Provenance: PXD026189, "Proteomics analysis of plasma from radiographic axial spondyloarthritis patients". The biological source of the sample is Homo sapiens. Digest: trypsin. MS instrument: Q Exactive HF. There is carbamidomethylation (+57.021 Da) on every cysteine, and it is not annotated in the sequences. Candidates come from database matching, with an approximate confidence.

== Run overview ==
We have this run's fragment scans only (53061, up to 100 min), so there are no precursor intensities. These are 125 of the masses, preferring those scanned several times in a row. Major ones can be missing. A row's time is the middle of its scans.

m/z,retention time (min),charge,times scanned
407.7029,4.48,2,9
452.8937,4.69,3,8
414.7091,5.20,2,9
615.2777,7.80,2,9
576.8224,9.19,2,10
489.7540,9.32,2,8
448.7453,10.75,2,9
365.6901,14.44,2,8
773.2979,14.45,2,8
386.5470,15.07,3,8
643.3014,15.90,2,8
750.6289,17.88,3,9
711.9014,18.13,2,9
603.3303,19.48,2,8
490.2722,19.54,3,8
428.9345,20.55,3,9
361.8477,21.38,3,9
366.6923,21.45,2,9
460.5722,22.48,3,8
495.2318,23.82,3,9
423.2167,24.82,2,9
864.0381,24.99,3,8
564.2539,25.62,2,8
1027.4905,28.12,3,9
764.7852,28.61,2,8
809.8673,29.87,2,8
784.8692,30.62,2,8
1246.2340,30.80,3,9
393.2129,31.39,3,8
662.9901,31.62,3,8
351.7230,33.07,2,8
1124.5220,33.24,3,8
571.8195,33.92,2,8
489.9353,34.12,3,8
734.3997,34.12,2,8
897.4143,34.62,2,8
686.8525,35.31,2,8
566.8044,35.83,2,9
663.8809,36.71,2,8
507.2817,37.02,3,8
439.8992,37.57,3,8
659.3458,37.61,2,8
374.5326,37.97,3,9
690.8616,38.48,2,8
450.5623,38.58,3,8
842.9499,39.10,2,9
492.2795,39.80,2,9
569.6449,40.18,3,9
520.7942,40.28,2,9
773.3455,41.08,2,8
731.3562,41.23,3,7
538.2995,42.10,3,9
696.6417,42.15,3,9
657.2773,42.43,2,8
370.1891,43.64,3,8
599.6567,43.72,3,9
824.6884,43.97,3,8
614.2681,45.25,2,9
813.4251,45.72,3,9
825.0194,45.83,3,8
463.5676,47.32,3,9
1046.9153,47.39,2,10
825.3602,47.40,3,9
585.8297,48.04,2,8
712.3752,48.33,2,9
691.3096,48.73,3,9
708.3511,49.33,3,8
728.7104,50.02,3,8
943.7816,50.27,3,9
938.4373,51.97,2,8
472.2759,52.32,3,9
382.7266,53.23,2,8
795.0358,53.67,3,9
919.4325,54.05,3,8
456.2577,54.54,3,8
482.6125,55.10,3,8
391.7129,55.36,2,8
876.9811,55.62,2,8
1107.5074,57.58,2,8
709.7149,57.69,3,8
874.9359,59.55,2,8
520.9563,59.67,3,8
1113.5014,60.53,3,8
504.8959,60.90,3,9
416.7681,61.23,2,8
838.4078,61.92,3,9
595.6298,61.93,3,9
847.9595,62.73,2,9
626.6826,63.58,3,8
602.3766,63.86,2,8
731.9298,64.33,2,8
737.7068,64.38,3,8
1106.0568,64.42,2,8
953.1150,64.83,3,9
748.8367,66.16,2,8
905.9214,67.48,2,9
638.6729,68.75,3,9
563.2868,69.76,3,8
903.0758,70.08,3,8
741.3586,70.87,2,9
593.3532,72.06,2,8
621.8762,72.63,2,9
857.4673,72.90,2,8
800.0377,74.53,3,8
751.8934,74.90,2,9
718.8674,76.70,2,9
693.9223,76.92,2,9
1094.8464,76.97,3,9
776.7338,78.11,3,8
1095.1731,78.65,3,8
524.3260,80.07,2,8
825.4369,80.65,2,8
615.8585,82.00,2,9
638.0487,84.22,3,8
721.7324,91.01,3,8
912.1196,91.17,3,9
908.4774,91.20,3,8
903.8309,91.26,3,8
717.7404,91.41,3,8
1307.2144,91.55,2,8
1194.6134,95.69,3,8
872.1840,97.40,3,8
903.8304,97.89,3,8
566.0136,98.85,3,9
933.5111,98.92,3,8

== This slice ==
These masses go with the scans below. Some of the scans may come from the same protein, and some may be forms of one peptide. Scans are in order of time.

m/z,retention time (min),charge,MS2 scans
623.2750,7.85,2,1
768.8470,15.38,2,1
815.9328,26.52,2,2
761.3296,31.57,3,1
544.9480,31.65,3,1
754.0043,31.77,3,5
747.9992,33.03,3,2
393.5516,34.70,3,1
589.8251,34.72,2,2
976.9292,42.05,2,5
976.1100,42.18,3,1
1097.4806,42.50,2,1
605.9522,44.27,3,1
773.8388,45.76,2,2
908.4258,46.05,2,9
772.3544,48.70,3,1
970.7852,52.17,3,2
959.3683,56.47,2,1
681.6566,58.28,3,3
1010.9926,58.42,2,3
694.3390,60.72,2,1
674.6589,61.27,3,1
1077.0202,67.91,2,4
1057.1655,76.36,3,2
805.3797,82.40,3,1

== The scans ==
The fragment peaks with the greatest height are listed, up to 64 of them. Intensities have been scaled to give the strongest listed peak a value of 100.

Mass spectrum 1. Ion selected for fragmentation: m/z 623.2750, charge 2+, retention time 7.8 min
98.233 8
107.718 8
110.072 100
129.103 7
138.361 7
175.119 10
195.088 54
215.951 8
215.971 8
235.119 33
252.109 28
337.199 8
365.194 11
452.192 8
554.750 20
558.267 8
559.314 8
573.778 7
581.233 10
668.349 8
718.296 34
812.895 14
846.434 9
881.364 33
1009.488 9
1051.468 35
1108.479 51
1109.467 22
Top candidate: HGGLYHENM(+31.99)R (0.90)
From: Complement factor H (CFH, P08603)
Labelled peaks: {"175.119": "y1", "452.192": "y3", "581.233": "y4", "718.296": "y5", "881.364": "y6", "1051.468": "y8", "1108.479": "y9", "554.750": "y9^2", "195.088": "b2", "252.109": "b3", "365.194": "b4", "337.199": "a4", "110.072": "Imm-H"}

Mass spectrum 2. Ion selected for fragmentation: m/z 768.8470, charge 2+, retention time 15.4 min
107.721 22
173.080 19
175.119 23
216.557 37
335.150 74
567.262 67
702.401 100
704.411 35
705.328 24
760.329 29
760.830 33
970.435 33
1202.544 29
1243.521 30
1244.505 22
Top candidate: HRTGDEITYQ(+0.98)CR (0.85)
From: Complement factor H (CFH, P08603)
Labelled peaks: {"175.119": "y1", "335.150": "y2", "970.435": "y7", "1243.521": "y10", "567.262": "b5", "1202.544": "b10", "760.329": "precursor-NH3^2", "760.830": "precursor-NH3^2 iso1"}

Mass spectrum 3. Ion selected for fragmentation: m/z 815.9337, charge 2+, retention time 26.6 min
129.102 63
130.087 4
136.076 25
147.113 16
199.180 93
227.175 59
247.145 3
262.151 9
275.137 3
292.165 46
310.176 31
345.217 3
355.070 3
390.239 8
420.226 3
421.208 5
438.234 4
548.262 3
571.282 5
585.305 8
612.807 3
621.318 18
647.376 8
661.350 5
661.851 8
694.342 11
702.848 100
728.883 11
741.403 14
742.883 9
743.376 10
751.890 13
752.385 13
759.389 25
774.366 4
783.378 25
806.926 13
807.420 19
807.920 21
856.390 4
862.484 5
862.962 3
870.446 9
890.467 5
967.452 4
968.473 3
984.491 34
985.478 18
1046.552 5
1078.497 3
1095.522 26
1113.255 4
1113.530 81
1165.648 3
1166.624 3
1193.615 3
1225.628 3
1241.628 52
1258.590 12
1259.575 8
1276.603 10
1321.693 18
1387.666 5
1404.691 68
Top candidate: IIYKENERFQYK (0.99)
From: Complement factor H (CFH, P08603)
Labelled peaks: {"147.113": "y1", "310.176": "y2", "438.234": "y3", "585.305": "y4", "741.403": "y5", "870.446": "y6", "984.491": "y7", "1113.530": "y8", "1241.628": "y9", "621.318": "y9^2", "1404.691": "y10", "702.848": "y10^2", "759.389": "y11^2", "227.175": "b2", "390.239": "b3", "647.376": "b5", "890.467": "b7", "1321.693": "b10", "661.350": "b10^2", "742.883": "b11^2", "129.102": "y1-H2O", "130.087": "y1-NH3", "292.165": "y2-H2O", "420.226": "y3-H2O", "421.208": "y3-NH3", "1095.522": "y8-H2O", "548.262": "y8-H2O^2", "612.807": "y9-NH3^2", "1387.666": "y10-NH3", "694.342": "y10-NH3^2", "199.180": "a2", "806.926": "precursor-H2O^2", "807.420": "precursor-NH3^2", "136.076": "Imm-Y", "807.920": "precursor-NH3^2 iso1"}

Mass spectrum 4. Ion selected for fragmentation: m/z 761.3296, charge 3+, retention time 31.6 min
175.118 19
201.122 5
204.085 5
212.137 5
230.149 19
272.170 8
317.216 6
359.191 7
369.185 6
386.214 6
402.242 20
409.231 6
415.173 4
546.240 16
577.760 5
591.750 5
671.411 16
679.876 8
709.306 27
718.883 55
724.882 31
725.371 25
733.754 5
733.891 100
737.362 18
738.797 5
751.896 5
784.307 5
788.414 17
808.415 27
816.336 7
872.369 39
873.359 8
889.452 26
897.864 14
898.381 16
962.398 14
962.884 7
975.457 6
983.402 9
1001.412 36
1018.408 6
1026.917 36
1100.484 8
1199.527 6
Top candidate: TKEEYGHSEVVEYYCNPR with a sodium ion in place of a proton (+21.982 Da) (unlocalised) (0.90)
From: Complement factor H (CFH, P08603)
Labelled peaks: {"175.118": "y1", "272.170": "y2", "386.214": "y3", "546.240": "y4", "709.306": "y5", "872.369": "y6", "1001.412": "y7", "1100.484": "y8", "816.336": "y13^2", "962.398": "y15^2", "1026.917": "y16^2", "230.149": "b2", "359.191": "b3", "591.750": "b10^2", "369.185": "y3-NH3", "983.402": "y7-H2O", "1018.408": "y16-NH3^2", "212.137": "b2-H2O"}

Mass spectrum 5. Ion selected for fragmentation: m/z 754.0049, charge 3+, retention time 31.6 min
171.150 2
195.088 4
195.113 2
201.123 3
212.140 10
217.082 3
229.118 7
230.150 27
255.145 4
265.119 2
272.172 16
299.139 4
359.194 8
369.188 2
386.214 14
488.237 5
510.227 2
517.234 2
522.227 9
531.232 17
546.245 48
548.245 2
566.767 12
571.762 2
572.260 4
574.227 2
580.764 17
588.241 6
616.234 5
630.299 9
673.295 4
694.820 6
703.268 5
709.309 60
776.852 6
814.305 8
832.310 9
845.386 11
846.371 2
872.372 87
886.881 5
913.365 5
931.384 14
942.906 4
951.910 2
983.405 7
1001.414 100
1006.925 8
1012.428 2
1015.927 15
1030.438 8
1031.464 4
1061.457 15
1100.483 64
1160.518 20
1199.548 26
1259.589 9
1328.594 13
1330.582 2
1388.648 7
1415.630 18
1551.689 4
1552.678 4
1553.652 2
Compared with scan 4, this peptide measures about 21.97 Da lighter. The peaks in common include scan 4's b3, y2, y3, y4, y5, y6, y7 and y8. Moved by the same mass, divided by the ion's charge: that scan's b10^2 to 580.764, y16^2 to 1015.927.
Top candidate: TKEEYGHSEVVEYYCNPR (0.99)
From: Complement factor H (CFH, P08603)
Labelled peaks: {"272.172": "y2", "386.214": "y3", "546.245": "y4", "709.309": "y5", "872.372": "y6", "1001.414": "y7", "1100.483": "y8", "1199.548": "y9", "1328.594": "y10", "1415.630": "y11", "1552.678": "y12", "776.852": "y12^2", "886.881": "y14^2", "1015.927": "y16^2", "230.150": "b2", "359.194": "b3", "488.237": "b4", "845.386": "b7", "1061.457": "b9", "531.232": "b9^2", "1160.518": "b10", "580.764": "b10^2", "1259.589": "b11", "630.299": "b11^2", "1388.648": "b12", "694.820": "b12^2", "1551.689": "b13", "255.145": "y2-NH3", "369.188": "y3-NH3", "983.405": "y7-H2O", "942.906": "y15-NH3^2", "1006.925": "y16-H2O^2", "212.140": "b2-H2O", "522.227": "b9-H2O^2", "571.762": "b10-H2O^2", "572.260": "b10-NH3^2", "195.088": "internal-GH", "201.123": "internal-EV-CO", "217.082": "internal-SE", "229.118": "internal-EV"}

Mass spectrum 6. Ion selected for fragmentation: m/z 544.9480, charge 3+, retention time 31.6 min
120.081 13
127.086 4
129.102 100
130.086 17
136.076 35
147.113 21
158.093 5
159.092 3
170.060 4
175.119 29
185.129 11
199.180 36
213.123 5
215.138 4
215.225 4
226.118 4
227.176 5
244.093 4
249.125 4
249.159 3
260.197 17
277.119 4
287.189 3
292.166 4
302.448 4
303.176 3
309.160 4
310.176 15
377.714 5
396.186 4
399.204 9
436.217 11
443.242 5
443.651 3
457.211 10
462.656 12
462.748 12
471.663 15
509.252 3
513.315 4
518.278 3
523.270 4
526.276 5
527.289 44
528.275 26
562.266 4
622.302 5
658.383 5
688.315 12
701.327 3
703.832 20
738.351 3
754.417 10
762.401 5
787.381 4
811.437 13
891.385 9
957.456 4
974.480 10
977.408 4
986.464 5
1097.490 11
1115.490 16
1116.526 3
Compared with scan 3, this peptide measures about 1.97 Da heavier. Shared peaks include that scan's b2, y1 and y2. Shifted by that mass, divided by the ion's charge: that scan's y7 to 986.464, y8 to 1115.490, y9^2 to 622.302, y10^2 to 703.832.
Top candidate: IIYKEN(+0.98)ERFQ(+0.98)YK (0.99)
From: Complement factor H (CFH, P08603)
Labelled peaks: {"147.113": "y1", "310.176": "y2", "436.217": "y6^2", "986.464": "y7", "1115.490": "y8", "622.302": "y9^2", "703.832": "y10^2", "227.176": "b2", "762.401": "b6", "129.102": "y1-H2O", "130.086": "y1-NH3", "292.166": "y2-H2O", "1097.490": "y8-H2O", "199.180": "a2", "120.081": "Imm-F", "136.076": "Imm-Y"}

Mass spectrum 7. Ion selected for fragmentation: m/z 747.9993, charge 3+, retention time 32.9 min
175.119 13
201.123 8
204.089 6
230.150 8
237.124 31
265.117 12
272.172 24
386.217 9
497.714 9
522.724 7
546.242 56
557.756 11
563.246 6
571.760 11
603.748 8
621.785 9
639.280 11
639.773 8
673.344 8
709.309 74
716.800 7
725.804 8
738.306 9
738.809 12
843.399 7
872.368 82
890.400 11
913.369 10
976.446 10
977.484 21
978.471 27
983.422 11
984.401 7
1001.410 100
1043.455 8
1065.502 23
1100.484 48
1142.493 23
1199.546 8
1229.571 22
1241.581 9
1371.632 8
Top candidate: TKEEYGHS(-18.01)EVVEYYCNPR (0.20); alternatively TKE(-18.01)EYGHSEVVEYYCNPR (0.20); alternatively TKEE(-18.01)YGHSEVVEYYCNPR (0.20); alternatively TKEEYGHSE(-18.01)VVEYYCNPR (0.20)
From: Complement factor H (CFH, P08603)
Labelled peaks for the first candidate: {"175.119": "y1", "272.172": "y2", "386.217": "y3", "546.242": "y4", "709.309": "y5", "872.368": "y6", "1001.410": "y7", "1100.484": "y8", "1199.546": "y9", "230.150": "b2", "1043.455": "b9", "1142.493": "b10", "571.760": "b10^2", "1241.581": "b11", "265.117": "y4-NH3^2", "984.401": "y7-NH3", "563.246": "b10-NH3^2"}

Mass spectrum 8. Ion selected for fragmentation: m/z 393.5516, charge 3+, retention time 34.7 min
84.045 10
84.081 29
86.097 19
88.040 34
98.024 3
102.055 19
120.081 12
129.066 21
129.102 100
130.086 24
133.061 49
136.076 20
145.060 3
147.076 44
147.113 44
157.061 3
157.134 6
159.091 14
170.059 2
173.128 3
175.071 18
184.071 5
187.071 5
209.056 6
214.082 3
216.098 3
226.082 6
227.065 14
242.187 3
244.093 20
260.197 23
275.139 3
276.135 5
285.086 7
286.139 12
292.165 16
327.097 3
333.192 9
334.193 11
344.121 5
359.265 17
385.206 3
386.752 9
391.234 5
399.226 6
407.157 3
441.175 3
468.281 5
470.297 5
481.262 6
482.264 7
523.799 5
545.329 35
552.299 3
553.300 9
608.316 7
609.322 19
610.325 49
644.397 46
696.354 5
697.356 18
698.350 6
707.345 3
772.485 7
Top candidate: DQYKVGEVLK (0.99)
From: Complement factor H (CFH, P08603)
Labelled peaks: {"147.113": "y1", "260.197": "y2", "359.265": "y3", "545.329": "y5", "644.397": "y6", "772.485": "y7", "386.752": "y7^2", "468.281": "y8^2", "244.093": "b2", "407.157": "b3", "129.102": "y1-H2O", "130.086": "y1-NH3", "242.187": "y2-H2O", "470.297": "y4-H2O", "523.799": "y9-NH3^2", "226.082": "b2-H2O", "227.065": "b2-NH3", "88.040": "a1", "216.098": "a2", "286.139": "internal-VGE", "385.206": "internal-VGEV", "391.234": "internal-YKV", "399.226": "internal-GEVL", "84.045": "Imm-E-H2O", "84.081": "Imm-K-NH3", "86.097": "Imm-L/I", "102.055": "Imm-E", "136.076": "Imm-Y"}

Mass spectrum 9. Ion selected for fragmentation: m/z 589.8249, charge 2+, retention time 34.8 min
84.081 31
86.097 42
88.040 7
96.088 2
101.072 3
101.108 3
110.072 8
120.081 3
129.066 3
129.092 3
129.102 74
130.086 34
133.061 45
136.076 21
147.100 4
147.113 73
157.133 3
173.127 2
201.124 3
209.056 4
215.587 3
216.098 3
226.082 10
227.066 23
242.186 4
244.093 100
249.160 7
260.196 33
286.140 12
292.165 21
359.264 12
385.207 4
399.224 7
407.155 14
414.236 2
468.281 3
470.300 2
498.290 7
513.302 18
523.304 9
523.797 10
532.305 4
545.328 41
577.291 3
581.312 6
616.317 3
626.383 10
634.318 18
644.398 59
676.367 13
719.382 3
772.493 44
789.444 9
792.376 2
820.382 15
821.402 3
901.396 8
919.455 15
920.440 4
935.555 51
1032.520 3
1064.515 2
The same neutral mass as scan 8, at another charge and at about the same time. Shared peaks include scan 8's b3, y1, y2, y3, y5, y6, y7 and y8^2.
Top candidate: DQYKVGEVLK (0.99)
From: Complement factor H (CFH, P08603)
Labelled peaks: {"147.113": "y1", "260.196": "y2", "359.264": "y3", "545.328": "y5", "644.398": "y6", "772.493": "y7", "935.555": "y8", "468.281": "y8^2", "532.305": "y9^2", "244.093": "b2", "407.155": "b3", "634.318": "b5", "820.382": "b7", "919.455": "b8", "129.102": "y1-H2O", "130.086": "y1-NH3", "242.186": "y2-H2O", "470.300": "y4-H2O", "626.383": "y6-H2O", "523.304": "y9-H2O^2", "523.797": "y9-NH3^2", "226.082": "b2-H2O", "227.066": "b2-NH3", "88.040": "a1", "216.098": "a2", "581.312": "precursor-NH3^2", "286.140": "internal-VGE", "292.165": "internal-YK", "385.207": "internal-VGEV", "399.224": "internal-GEVL", "414.236": "internal-KVGE", "84.081": "Imm-K-NH3", "86.097": "Imm-L/I", "101.072": "Imm-Q", "101.108": "Imm-K", "136.076": "Imm-Y"}

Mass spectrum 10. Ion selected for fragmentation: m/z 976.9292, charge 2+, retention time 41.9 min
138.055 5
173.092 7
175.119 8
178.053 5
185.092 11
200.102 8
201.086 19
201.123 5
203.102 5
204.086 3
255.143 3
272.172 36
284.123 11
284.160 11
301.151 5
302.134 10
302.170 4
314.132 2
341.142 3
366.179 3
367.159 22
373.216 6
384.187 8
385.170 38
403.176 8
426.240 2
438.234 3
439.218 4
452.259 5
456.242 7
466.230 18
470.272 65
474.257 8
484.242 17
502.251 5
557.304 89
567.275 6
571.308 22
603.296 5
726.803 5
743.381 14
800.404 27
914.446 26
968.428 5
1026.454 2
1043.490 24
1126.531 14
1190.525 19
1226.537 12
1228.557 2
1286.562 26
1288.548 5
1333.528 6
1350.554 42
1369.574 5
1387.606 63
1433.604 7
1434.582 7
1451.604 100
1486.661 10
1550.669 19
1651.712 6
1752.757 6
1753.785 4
Top candidate: AQ(+0.98)TTVTCM(+15.99)ENGWSPTPR (0.98)
From: Complement factor H (CFH, P08603)
Labelled peaks: {"175.119": "y1", "272.172": "y2", "373.216": "y3", "470.272": "y4", "557.304": "y5", "743.381": "y6", "800.404": "y7", "914.446": "y8", "1043.490": "y9", "1190.525": "y10", "1350.554": "y11", "1451.604": "y12", "1550.669": "y13", "1651.712": "y14", "1752.757": "y15", "201.086": "b2", "302.134": "b3", "502.251": "b5", "603.296": "b6", "255.143": "y2-NH3", "452.259": "y4-H2O", "1026.454": "y9-NH3", "1126.531": "y10-CH4SO", "1286.562": "y11-CH4SO", "1333.528": "y11-NH3", "1387.606": "y12-CH4SO", "1433.604": "y12-H2O", "1434.582": "y12-NH3", "284.123": "b3-H2O", "385.170": "b4-H2O", "484.242": "b5-H2O", "173.092": "a2", "474.257": "a5", "185.092": "internal-SP", "201.123": "internal-TV", "203.102": "internal-TT", "284.160": "internal-TTV-H2O", "302.170": "internal-TTV"}

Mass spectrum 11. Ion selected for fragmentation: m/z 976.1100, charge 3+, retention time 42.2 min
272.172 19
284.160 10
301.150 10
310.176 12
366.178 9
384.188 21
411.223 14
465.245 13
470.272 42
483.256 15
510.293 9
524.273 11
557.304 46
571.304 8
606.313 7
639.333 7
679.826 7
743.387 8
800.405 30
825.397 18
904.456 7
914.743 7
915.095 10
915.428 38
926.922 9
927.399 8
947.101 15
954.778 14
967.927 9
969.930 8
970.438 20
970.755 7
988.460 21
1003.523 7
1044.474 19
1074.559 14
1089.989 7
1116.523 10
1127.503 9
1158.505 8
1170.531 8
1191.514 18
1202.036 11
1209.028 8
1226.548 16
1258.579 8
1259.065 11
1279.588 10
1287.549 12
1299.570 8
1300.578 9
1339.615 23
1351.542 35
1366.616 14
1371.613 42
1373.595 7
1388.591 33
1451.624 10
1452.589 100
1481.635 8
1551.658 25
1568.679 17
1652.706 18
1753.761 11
Top candidate: SPPEISHGVVAHM(+15.99)SDSYQYGEEVTYK (0.99)
From: Complement factor H (CFH, P08603)
Labelled peaks: {"310.176": "y2", "411.223": "y3", "510.293": "y4", "639.333": "y5", "825.397": "y7", "988.460": "y8", "1116.523": "y9", "1279.588": "y10", "1366.616": "y11", "1481.635": "y12", "1568.679": "y13", "1089.989": "y19^2", "1158.505": "y20^2", "1202.036": "y21^2", "1371.613": "y24^2", "947.101": "y25^3", "524.273": "b5", "904.456": "b9", "1003.523": "b10", "1074.559": "b11", "606.313": "b12^2", "679.826": "b13^2", "969.930": "b18^2", "1209.028": "b22^2", "1258.579": "b23^2", "1551.658": "y13-NH3", "1339.615": "y24-CH4SO^2", "1300.578": "b24-NH3^2", "954.778": "precursor-CH4SO^3", "970.438": "precursor-NH3^3"}
Looks chimeric with: AQTTVTCM(+15.99)ENGWSPTPR (2+), giving y2 272.172, b3 301.150, y4 470.272, y5 557.304, y6 743.387, y7 800.405

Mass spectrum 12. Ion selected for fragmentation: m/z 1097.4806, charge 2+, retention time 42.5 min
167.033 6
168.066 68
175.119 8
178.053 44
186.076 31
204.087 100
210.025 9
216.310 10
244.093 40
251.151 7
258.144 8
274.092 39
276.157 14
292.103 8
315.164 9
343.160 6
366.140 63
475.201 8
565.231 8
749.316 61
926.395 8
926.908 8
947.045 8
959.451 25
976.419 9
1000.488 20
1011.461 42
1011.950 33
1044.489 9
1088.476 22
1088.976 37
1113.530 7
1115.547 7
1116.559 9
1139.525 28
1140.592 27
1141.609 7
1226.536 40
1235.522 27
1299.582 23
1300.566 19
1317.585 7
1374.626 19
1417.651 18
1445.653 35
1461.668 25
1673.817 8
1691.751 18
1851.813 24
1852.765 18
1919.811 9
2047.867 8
Top candidate: GDAVCTESGW(+15.99)RPLPSCEEK (0.70)
From: Complement factor H (CFH, P08603), if the peptide is right
Labelled peaks: {"276.157": "y2", "565.231": "y4", "749.316": "y6", "959.451": "y8", "1115.547": "y9", "1374.626": "y11", "1461.668": "y12", "1691.751": "y14", "1851.813": "y15", "926.395": "y15^2", "1011.461": "y17^2", "244.093": "b3", "343.160": "b4", "1235.522": "b11", "1445.653": "b13", "2047.867": "b18", "258.144": "y2-H2O", "1417.651": "a13", "1088.476": "precursor-H2O^2", "1088.976": "precursor-NH3^2", "1116.559": "y9 iso1"}

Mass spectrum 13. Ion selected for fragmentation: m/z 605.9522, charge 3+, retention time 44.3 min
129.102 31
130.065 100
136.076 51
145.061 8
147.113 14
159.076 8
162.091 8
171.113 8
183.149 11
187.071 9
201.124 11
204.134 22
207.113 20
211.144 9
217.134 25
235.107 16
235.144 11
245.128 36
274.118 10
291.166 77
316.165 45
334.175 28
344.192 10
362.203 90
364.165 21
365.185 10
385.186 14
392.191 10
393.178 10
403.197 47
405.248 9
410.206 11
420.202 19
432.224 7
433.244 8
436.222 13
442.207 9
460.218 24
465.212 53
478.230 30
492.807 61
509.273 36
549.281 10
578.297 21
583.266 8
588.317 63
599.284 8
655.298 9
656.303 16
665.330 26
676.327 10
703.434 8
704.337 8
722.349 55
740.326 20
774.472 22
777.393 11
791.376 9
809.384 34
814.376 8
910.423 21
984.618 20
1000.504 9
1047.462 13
Top candidate: LGYVTADGETSGSITCGK (0.99)
From: Complement factor H (CFH, P08603)
Labelled peaks: {"147.113": "y1", "204.134": "y2", "364.165": "y3", "465.212": "y4", "578.297": "y5", "665.330": "y6", "722.349": "y7", "809.384": "y8", "910.423": "y9", "171.113": "b2", "334.175": "b3", "433.244": "b4", "129.102": "y1-H2O", "704.337": "y7-H2O", "791.376": "y8-H2O", "316.165": "b3-H2O", "405.248": "a4", "136.076": "Imm-Y"}

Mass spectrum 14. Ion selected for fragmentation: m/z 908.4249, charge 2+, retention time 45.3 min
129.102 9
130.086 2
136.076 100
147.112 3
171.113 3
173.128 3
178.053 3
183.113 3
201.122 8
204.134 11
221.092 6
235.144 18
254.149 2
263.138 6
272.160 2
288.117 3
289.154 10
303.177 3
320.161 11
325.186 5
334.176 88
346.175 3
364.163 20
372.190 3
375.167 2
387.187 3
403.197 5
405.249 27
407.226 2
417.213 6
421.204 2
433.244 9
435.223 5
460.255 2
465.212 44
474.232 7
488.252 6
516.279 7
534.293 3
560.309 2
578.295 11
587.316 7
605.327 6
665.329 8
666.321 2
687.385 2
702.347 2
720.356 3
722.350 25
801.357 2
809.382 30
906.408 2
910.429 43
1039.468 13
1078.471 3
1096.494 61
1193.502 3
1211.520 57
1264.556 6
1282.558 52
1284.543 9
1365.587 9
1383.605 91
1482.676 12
Same neutral mass as scan 13, at another charge. Shared peaks include scan 13's y2, y3, y4, y5, y6, y7, y8 and y9.
Top candidate: LGYVTADGETSGSITCGK (0.99)
From: Complement factor H (CFH, P08603)
Labelled peaks: {"147.112": "y1", "204.134": "y2", "364.163": "y3", "465.212": "y4", "578.295": "y5", "665.329": "y6", "722.350": "y7", "809.382": "y8", "910.429": "y9", "1039.468": "y10", "1096.494": "y11", "1211.520": "y12", "1282.558": "y13", "1383.605": "y14", "1482.676": "y15", "171.113": "b2", "334.176": "b3", "433.244": "b4", "534.293": "b5", "605.327": "b6", "720.356": "b7", "129.102": "y1-H2O", "130.086": "y1-NH3", "1193.502": "y12-H2O", "1264.556": "y13-H2O", "1365.587": "y14-H2O", "516.279": "b5-H2O", "587.316": "b6-H2O", "702.347": "b7-H2O", "405.249": "a4", "173.128": "internal-VT-CO", "183.113": "internal-VT-H2O", "201.122": "internal-VT", "221.092": "internal-GY", "235.144": "internal-YV-CO", "254.149": "internal-VTA-H2O", "263.138": "internal-YV", "272.160": "internal-VTA", "288.117": "internal-TAD", "320.161": "internal-GYV", "375.167": "internal-ITC", "387.187": "internal-VTAD", "435.223": "internal-YVTA", "136.076": "Imm-Y"}

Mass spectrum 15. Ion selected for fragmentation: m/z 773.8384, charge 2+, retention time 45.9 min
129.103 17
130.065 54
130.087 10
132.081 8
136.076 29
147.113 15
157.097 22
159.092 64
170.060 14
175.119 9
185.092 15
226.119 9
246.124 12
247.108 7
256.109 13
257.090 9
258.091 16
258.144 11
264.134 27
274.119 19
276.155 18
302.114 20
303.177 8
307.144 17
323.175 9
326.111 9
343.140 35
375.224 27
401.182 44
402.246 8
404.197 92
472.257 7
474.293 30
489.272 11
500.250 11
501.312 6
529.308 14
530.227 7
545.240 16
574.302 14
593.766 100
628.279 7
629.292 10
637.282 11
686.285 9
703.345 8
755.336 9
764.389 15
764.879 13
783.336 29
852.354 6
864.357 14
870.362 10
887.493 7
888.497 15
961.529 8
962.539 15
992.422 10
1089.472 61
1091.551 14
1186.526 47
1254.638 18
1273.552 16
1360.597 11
Top candidate: WSSPPQ(+0.98)CEGLPCK (0.95)
From: Complement factor H (CFH, P08603)
Labelled peaks: {"147.113": "y1", "307.144": "y2", "404.197": "y3", "574.302": "y5", "703.345": "y6", "992.422": "y8", "1089.472": "y9", "545.240": "y9^2", "1186.526": "y10", "593.766": "y10^2", "1273.552": "y11", "637.282": "y11^2", "1360.597": "y12", "274.119": "b2", "129.103": "y1-H2O", "130.087": "y1-NH3", "500.250": "y4-NH3", "628.279": "y11-H2O^2", "256.109": "b2-H2O", "343.140": "b3-H2O", "246.124": "a2", "157.097": "internal-SP-CO", "185.092": "internal-SP", "258.091": "internal-PC", "686.285": "internal-PQ(+0.98)CEGL", "159.092": "Imm-W"}

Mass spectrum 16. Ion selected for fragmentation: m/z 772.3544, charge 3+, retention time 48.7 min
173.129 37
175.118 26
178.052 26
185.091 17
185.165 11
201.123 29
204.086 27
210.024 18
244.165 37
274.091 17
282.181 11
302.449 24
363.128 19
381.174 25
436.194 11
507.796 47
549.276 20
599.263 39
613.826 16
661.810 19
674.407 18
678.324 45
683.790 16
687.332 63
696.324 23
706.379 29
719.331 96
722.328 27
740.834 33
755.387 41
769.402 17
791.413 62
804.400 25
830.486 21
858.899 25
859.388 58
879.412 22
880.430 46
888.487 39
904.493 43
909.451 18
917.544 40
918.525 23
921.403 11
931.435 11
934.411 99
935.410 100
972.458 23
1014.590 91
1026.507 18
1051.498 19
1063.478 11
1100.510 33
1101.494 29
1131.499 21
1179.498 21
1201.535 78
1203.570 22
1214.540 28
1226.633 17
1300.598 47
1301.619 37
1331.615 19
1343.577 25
Top candidate: KCYFPYLENGYNQ(+0.98)NYGRK (0.40); alternatively KCYFPYLENGYN(+0.98)QNYGRK (0.15); alternatively KCYFPYLENGYNQN(+0.98)YGRK (0.15)
From: Complement factor H (CFH, P08603) (or a close relative), if the peptide is right
Labelled peaks for the first candidate: {"880.430": "y7", "1100.510": "y9", "1214.540": "y10", "1343.577": "y11", "858.899": "y14^2", "599.263": "b4", "696.324": "b5", "859.388": "b6", "972.458": "b7", "1101.494": "b8"}

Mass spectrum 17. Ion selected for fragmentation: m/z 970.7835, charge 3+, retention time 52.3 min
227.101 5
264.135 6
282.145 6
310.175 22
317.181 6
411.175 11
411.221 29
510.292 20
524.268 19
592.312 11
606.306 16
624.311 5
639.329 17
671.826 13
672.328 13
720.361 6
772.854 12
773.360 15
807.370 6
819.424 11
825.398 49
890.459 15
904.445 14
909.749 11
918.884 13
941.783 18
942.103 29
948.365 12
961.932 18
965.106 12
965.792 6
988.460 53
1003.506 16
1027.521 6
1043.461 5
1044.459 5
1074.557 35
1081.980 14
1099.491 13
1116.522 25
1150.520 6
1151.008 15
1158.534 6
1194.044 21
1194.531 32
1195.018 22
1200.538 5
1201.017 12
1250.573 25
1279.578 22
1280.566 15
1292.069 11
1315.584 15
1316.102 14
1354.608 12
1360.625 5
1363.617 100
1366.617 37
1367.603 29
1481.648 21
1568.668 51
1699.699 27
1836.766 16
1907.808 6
Against scan 11, this peptide measures about 15.98 Da lighter. The peaks in common include that scan's y5, y7, y8, y9, y10, y11, y12 and y13. Shifted by that mass, divided by the ion's charge: that scan's b13^2 to 671.826, b18^2 to 961.932, b22^2 to 1201.017, b23^2 to 1250.573, y19^2 to 1081.980.
Top candidate: SPPEISHGVVAHMSDSYQYGEEVTYK (0.99)
From: Complement factor H (CFH, P08603)
Labelled peaks: {"310.175": "y2", "411.221": "y3", "510.292": "y4", "639.329": "y5", "825.398": "y7", "988.460": "y8", "1116.522": "y9", "1279.578": "y10", "1366.617": "y11", "1481.648": "y12", "1568.668": "y13", "1699.699": "y14", "1836.766": "y15", "918.884": "y15^2", "1907.808": "y16", "1081.980": "y19^2", "1150.520": "y20^2", "1194.044": "y21^2", "1363.617": "y24^2", "282.145": "b3", "524.268": "b5", "904.445": "b9", "1003.506": "b10", "1074.557": "b11", "606.306": "b12^2", "671.826": "b13^2", "772.854": "b15^2", "961.932": "b18^2", "1043.461": "b19^2", "1201.017": "b22^2", "1250.573": "b23^2", "1099.491": "y9-NH3", "1044.459": "y18-H2O^2", "1354.608": "y24-H2O^2", "264.135": "b3-H2O", "807.370": "b16-H2O^2", "1292.069": "b24-H2O^2", "965.106": "precursor-NH3^3", "227.101": "internal-PE", "672.328": "b13^2 iso1", "773.360": "b15^2 iso1"}

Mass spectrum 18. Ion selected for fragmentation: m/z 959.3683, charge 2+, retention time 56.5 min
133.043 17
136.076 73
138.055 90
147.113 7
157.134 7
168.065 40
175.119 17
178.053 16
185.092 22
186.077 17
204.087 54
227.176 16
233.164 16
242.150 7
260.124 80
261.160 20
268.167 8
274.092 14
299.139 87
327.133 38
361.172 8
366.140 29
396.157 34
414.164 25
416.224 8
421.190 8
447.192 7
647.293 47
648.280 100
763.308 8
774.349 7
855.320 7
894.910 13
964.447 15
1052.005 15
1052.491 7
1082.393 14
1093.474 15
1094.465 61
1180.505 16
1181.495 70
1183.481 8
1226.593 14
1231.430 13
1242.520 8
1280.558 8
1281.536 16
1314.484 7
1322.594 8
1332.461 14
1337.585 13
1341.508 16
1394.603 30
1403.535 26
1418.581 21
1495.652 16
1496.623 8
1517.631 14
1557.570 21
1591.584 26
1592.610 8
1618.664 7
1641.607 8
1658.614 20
Top candidate: YYSYYCDEHFETPSG (0.85)
From: Complement factor H (CFH, P08603) (or a close relative)
Labelled peaks: {"260.124": "y3", "361.172": "y4", "774.349": "y7", "1341.508": "y11", "1591.584": "y13", "327.133": "b2", "414.164": "b3", "1557.570": "b11", "1658.614": "b12", "396.157": "b3-H2O", "299.139": "a2", "133.043": "Imm-C(cam)", "136.076": "Imm-Y"}

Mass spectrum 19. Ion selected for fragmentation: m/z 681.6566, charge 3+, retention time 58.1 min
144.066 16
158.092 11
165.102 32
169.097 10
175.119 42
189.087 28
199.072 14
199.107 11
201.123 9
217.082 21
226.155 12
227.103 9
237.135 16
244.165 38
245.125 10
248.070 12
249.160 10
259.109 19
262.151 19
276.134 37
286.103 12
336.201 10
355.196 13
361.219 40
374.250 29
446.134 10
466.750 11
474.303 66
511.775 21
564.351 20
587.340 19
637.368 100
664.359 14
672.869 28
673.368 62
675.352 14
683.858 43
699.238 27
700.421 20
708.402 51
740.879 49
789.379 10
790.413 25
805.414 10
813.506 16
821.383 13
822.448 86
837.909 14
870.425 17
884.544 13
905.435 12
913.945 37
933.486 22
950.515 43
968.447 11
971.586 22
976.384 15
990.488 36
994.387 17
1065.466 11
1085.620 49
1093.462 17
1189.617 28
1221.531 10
Top candidate: no reliable match

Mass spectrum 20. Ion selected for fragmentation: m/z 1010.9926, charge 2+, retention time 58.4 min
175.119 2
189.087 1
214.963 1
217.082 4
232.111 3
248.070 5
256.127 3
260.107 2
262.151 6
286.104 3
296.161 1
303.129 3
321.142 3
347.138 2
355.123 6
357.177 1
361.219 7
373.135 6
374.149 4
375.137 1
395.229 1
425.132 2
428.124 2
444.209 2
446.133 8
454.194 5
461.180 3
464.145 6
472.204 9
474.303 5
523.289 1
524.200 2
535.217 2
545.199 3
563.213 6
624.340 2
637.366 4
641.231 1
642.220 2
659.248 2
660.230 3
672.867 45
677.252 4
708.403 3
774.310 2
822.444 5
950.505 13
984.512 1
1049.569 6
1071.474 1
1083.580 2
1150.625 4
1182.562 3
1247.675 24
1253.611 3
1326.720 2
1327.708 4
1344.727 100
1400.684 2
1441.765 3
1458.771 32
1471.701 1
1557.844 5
Top candidate: DTSCVNPPTVQNAYIVSR (0.99)
From: Complement factor H (CFH, P08603)
Labelled peaks: {"175.119": "y1", "262.151": "y2", "361.219": "y3", "474.303": "y4", "637.366": "y5", "708.403": "y6", "822.444": "y7", "950.505": "y8", "1049.569": "y9", "1150.625": "y10", "1247.675": "y11", "624.340": "y11^2", "1344.727": "y12", "672.867": "y12^2", "1458.771": "y13", "1557.844": "y14", "217.082": "b2", "464.145": "b4", "563.213": "b5", "677.252": "b6", "774.310": "b7", "1071.474": "b10", "1326.720": "y12-H2O", "1327.708": "y12-NH3", "286.104": "b3-H2O", "446.133": "b4-H2O", "545.199": "b5-H2O", "659.248": "b6-H2O", "660.230": "b6-NH3", "189.087": "a2", "535.217": "a5", "232.111": "internal-CV-CO", "248.070": "internal-SC", "260.107": "internal-CV", "296.161": "internal-PPT", "347.138": "internal-SCV", "374.149": "internal-CVN", "395.229": "internal-PPTV", "461.180": "internal-SCVN", "523.289": "internal-PPTVQ"}

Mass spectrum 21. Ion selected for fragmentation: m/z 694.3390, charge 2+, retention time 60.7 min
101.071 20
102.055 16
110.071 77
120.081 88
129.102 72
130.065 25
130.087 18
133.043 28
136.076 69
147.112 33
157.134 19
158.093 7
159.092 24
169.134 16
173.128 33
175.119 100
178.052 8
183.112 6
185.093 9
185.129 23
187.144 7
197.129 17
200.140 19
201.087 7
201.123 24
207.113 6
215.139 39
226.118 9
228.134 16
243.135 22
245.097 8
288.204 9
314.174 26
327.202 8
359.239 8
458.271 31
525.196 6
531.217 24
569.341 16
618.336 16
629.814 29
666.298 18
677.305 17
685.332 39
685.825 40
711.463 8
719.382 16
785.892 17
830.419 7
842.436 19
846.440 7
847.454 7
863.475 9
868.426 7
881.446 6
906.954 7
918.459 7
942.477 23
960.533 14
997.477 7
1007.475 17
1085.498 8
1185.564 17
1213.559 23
Top candidate: none found

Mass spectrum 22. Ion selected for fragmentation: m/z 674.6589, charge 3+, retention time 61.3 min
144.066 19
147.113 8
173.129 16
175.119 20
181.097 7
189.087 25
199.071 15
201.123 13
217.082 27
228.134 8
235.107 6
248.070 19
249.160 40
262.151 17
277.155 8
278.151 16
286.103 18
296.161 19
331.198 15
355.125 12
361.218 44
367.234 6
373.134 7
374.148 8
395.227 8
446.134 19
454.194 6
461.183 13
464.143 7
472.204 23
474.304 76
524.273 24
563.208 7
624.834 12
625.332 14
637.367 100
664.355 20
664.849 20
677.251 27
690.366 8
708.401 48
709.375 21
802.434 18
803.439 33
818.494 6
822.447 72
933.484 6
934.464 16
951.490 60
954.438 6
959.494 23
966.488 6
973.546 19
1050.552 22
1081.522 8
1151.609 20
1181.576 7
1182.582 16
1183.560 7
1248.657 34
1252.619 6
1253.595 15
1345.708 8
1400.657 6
Against scan 20, this peptide measures about 0.98 Da heavier. Recurring here: scan 20's b6, y1, y2, y3, y4, y5, y6 and y7. Moved by the same mass, divided by the ion's charge: scan 20's y8 to 951.490, y9 to 1050.552, y10 to 1151.609, y11 to 1248.657, y11^2 to 624.834.
Top candidate: DTSCVNPPTVQ(+0.98)NAYIVSR (0.98)
From: Complement factor H (CFH, P08603)
Labelled peaks: {"175.119": "y1", "262.151": "y2", "361.218": "y3", "474.304": "y4", "637.367": "y5", "708.401": "y6", "822.447": "y7", "951.490": "y8", "1050.552": "y9", "1151.609": "y10", "1248.657": "y11", "624.834": "y11^2", "1345.708": "y12", "217.082": "b2", "464.143": "b4", "563.208": "b5", "677.251": "b6", "933.484": "y8-H2O", "934.464": "y8-NH3", "664.355": "y12-H2O^2", "664.849": "y12-NH3^2", "199.071": "b2-H2O", "286.103": "b3-H2O", "446.134": "b4-H2O", "189.087": "a2", "173.129": "internal-TV-CO", "201.123": "internal-TV", "235.107": "internal-AY", "248.070": "internal-SC", "249.160": "internal-YI-CO", "277.155": "internal-YI", "278.151": "internal-PPT-H2O", "296.161": "internal-PPT", "374.148": "internal-CVN", "395.227": "internal-PPTV", "461.183": "internal-SCVN", "524.273": "internal-PPTVQ(+0.98)", "625.332": "y11^2 iso1"}

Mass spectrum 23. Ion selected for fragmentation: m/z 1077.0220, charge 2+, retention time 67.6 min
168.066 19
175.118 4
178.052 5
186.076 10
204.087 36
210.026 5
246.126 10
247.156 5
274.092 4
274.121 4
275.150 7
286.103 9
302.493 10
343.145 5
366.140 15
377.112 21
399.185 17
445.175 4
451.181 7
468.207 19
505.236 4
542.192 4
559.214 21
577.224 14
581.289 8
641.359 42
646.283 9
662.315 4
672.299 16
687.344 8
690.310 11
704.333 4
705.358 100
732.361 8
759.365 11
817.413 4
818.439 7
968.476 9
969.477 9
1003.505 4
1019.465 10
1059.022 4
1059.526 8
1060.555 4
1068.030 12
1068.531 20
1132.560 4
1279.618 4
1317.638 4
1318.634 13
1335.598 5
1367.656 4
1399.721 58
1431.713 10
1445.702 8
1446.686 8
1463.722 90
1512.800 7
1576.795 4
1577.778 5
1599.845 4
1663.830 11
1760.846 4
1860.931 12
Top candidate: TDCLSLPSFENAIPM(+15.99)GEKK (0.90)
From: Complement factor H (CFH, P08603)
Labelled peaks: {"705.358": "y6", "818.439": "y7", "1003.505": "y9", "1132.560": "y10", "1279.618": "y11", "1463.722": "y13", "732.361": "y13^2", "1576.795": "y14", "1663.830": "y15", "377.112": "b3", "577.224": "b5", "690.310": "b6", "1335.598": "b12", "641.359": "y6-CH4SO", "687.344": "y6-H2O", "1399.721": "y13-CH4SO", "1445.702": "y13-H2O", "1446.686": "y13-NH3", "1512.800": "y14-CH4SO", "559.214": "b5-H2O", "672.299": "b6-H2O", "662.315": "a6", "246.126": "internal-CL-CO", "274.121": "internal-CL", "646.283": "internal-PSFENA"}

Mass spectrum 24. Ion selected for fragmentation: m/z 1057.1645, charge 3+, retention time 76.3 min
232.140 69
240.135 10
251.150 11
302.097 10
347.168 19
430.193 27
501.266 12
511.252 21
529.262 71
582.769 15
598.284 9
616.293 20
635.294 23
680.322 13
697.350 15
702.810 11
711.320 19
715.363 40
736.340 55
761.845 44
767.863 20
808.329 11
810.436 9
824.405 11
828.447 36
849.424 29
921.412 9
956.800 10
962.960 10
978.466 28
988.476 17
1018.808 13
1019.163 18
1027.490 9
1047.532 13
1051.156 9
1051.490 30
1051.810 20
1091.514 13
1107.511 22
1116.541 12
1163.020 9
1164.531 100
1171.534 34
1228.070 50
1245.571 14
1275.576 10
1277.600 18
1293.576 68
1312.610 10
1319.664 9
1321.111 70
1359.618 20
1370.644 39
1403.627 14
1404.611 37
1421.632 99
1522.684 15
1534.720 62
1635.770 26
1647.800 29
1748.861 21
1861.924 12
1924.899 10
Top candidate: DGEKVSVLCQENYLIQEGEEITCKDGR (0.99)
From: Complement factor H (CFH, P08603)
Labelled peaks: {"232.140": "y2", "347.168": "y3", "635.294": "y5", "736.340": "y6", "849.424": "y7", "978.466": "y8", "1107.511": "y9", "1164.531": "y10", "582.769": "y10^2", "1293.576": "y11", "1421.632": "y12", "711.320": "y12^2", "1534.720": "y13", "767.863": "y13^2", "1647.800": "y14", "824.405": "y14^2", "1924.899": "y16", "962.960": "y16^2", "1091.514": "y18^2", "1171.534": "y19^2", "1228.070": "y20^2", "1277.600": "y21^2", "1321.111": "y22^2", "1370.644": "y23^2", "956.800": "y24^3", "302.097": "b3", "430.193": "b4", "529.262": "b5", "616.293": "b6", "715.363": "b7", "828.447": "b8", "988.476": "b9", "1116.541": "b10", "1245.571": "b11", "1359.618": "b12", "1522.684": "b13", "761.845": "b13^2", "1635.770": "b14", "1748.861": "b15", "1275.576": "y11-H2O", "1403.627": "y12-H2O", "1404.611": "y12-NH3", "702.810": "y12-NH3^2", "1163.020": "y19-NH3^2", "1312.610": "y22-NH3^2", "511.252": "b5-H2O", "598.284": "b6-H2O", "697.350": "b7-H2O", "810.436": "b8-H2O", "501.266": "a5", "1051.156": "precursor-H2O^3", "1051.490": "precursor-NH3^3"}

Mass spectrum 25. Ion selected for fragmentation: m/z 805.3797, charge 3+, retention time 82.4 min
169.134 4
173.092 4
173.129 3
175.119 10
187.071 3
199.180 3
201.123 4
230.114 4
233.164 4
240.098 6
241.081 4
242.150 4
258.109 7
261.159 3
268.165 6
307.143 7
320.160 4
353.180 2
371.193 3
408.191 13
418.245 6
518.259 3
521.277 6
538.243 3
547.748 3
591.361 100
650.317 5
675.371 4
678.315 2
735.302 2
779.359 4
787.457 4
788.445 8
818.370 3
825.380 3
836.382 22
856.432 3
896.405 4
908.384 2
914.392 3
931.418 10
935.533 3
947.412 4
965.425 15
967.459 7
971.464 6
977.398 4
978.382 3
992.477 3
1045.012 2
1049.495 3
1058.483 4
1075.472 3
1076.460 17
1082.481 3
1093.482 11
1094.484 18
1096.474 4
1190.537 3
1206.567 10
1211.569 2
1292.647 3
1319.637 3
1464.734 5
Top candidate: VSVLCQ(+0.98)ENYLIQEGEEITCK picked at isotope +1 (0.90)
From: Complement factor H (CFH, P08603)
Labelled peaks: {"307.143": "y2", "408.191": "y3", "521.277": "y4", "650.317": "y5", "779.359": "y6", "836.382": "y7", "965.425": "y8", "1093.482": "y9", "1206.567": "y10", "931.418": "b8", "1094.484": "b9", "818.370": "y7-H2O", "947.412": "y8-H2O", "1075.472": "y9-H2O", "538.243": "y9-H2O^2", "268.165": "b3-H2O", "914.392": "b8-NH3", "1190.537": "b10-NH3", "353.180": "internal-IQE-H2O", "371.193": "internal-IQE"}

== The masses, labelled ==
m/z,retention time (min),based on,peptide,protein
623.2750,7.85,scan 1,HGGLYHENM(+31.99)R,CFH
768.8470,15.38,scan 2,HRTGDEITYQ(+0.98)CR,CFH
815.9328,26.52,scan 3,IIYKENERFQYK,CFH
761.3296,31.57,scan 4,TKEEYGHSEVVEYYCNPR with a sodium ion in place of a proton (+21.982 Da) (unlocalised),CFH
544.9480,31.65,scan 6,IIYKEN(+0.98)ERFQ(+0.98)YK,CFH
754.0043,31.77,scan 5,TKEEYGHSEVVEYYCNPR,CFH
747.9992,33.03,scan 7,TKEEYGHS(-18.01)EVVEYYCNPR (site uncertain),CFH
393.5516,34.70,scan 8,DQYKVGEVLK,CFH
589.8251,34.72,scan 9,DQYKVGEVLK,CFH
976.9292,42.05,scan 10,AQ(+0.98)TTVTCM(+15.99)ENGWSPTPR,CFH
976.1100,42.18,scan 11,SPPEISHGVVAHM(+15.99)SDSYQYGEEVTYK,CFH
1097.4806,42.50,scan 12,GDAVCTESGW(+15.99)RPLPSCEEK (uncertain),"CFH, if the peptide is right"
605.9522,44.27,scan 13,LGYVTADGETSGSITCGK,CFH
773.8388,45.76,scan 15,WSSPPQ(+0.98)CEGLPCK,CFH
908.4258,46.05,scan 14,LGYVTADGETSGSITCGK,CFH
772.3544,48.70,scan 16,KCYFPYLENGYNQ(+0.98)NYGRK (only a guess),"CFH (or a close relative), if the peptide is right"
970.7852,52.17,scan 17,SPPEISHGVVAHMSDSYQYGEEVTYK,CFH
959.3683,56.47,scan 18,YYSYYCDEHFETPSG,CFH (or a close relative)
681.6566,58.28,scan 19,unknown,-
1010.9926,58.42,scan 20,DTSCVNPPTVQNAYIVSR,CFH
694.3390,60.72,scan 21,unknown,-
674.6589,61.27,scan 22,DTSCVNPPTVQ(+0.98)NAYIVSR,CFH
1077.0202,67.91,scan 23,TDCLSLPSFENAIPM(+15.99)GEKK,CFH
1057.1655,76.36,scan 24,DGEKVSVLCQENYLIQEGEEITCKDGR,CFH
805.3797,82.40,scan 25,VSVLCQ(+0.98)ENYLIQEGEEITCK picked at isotope +1,CFH

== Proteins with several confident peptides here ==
- Scans 1, 2, 3, 4, 5, 6, 7, 8, 9, 10, 11, 13, 14, 15, 17, 18, 20, 22, 23, 24 and 25: 14 peptides of Complement factor H (CFH, P08603). These scans cover residues 225-236, 284-295, 332-341, 352-366, 425-441, 479-496, 585-594, 645-662, 831-857, 920-958, 987-1005 and 1045-1062 of its 1231 residues. 1 of the peptides could also come from a close relative. Scans 12 and 16 may belong here too.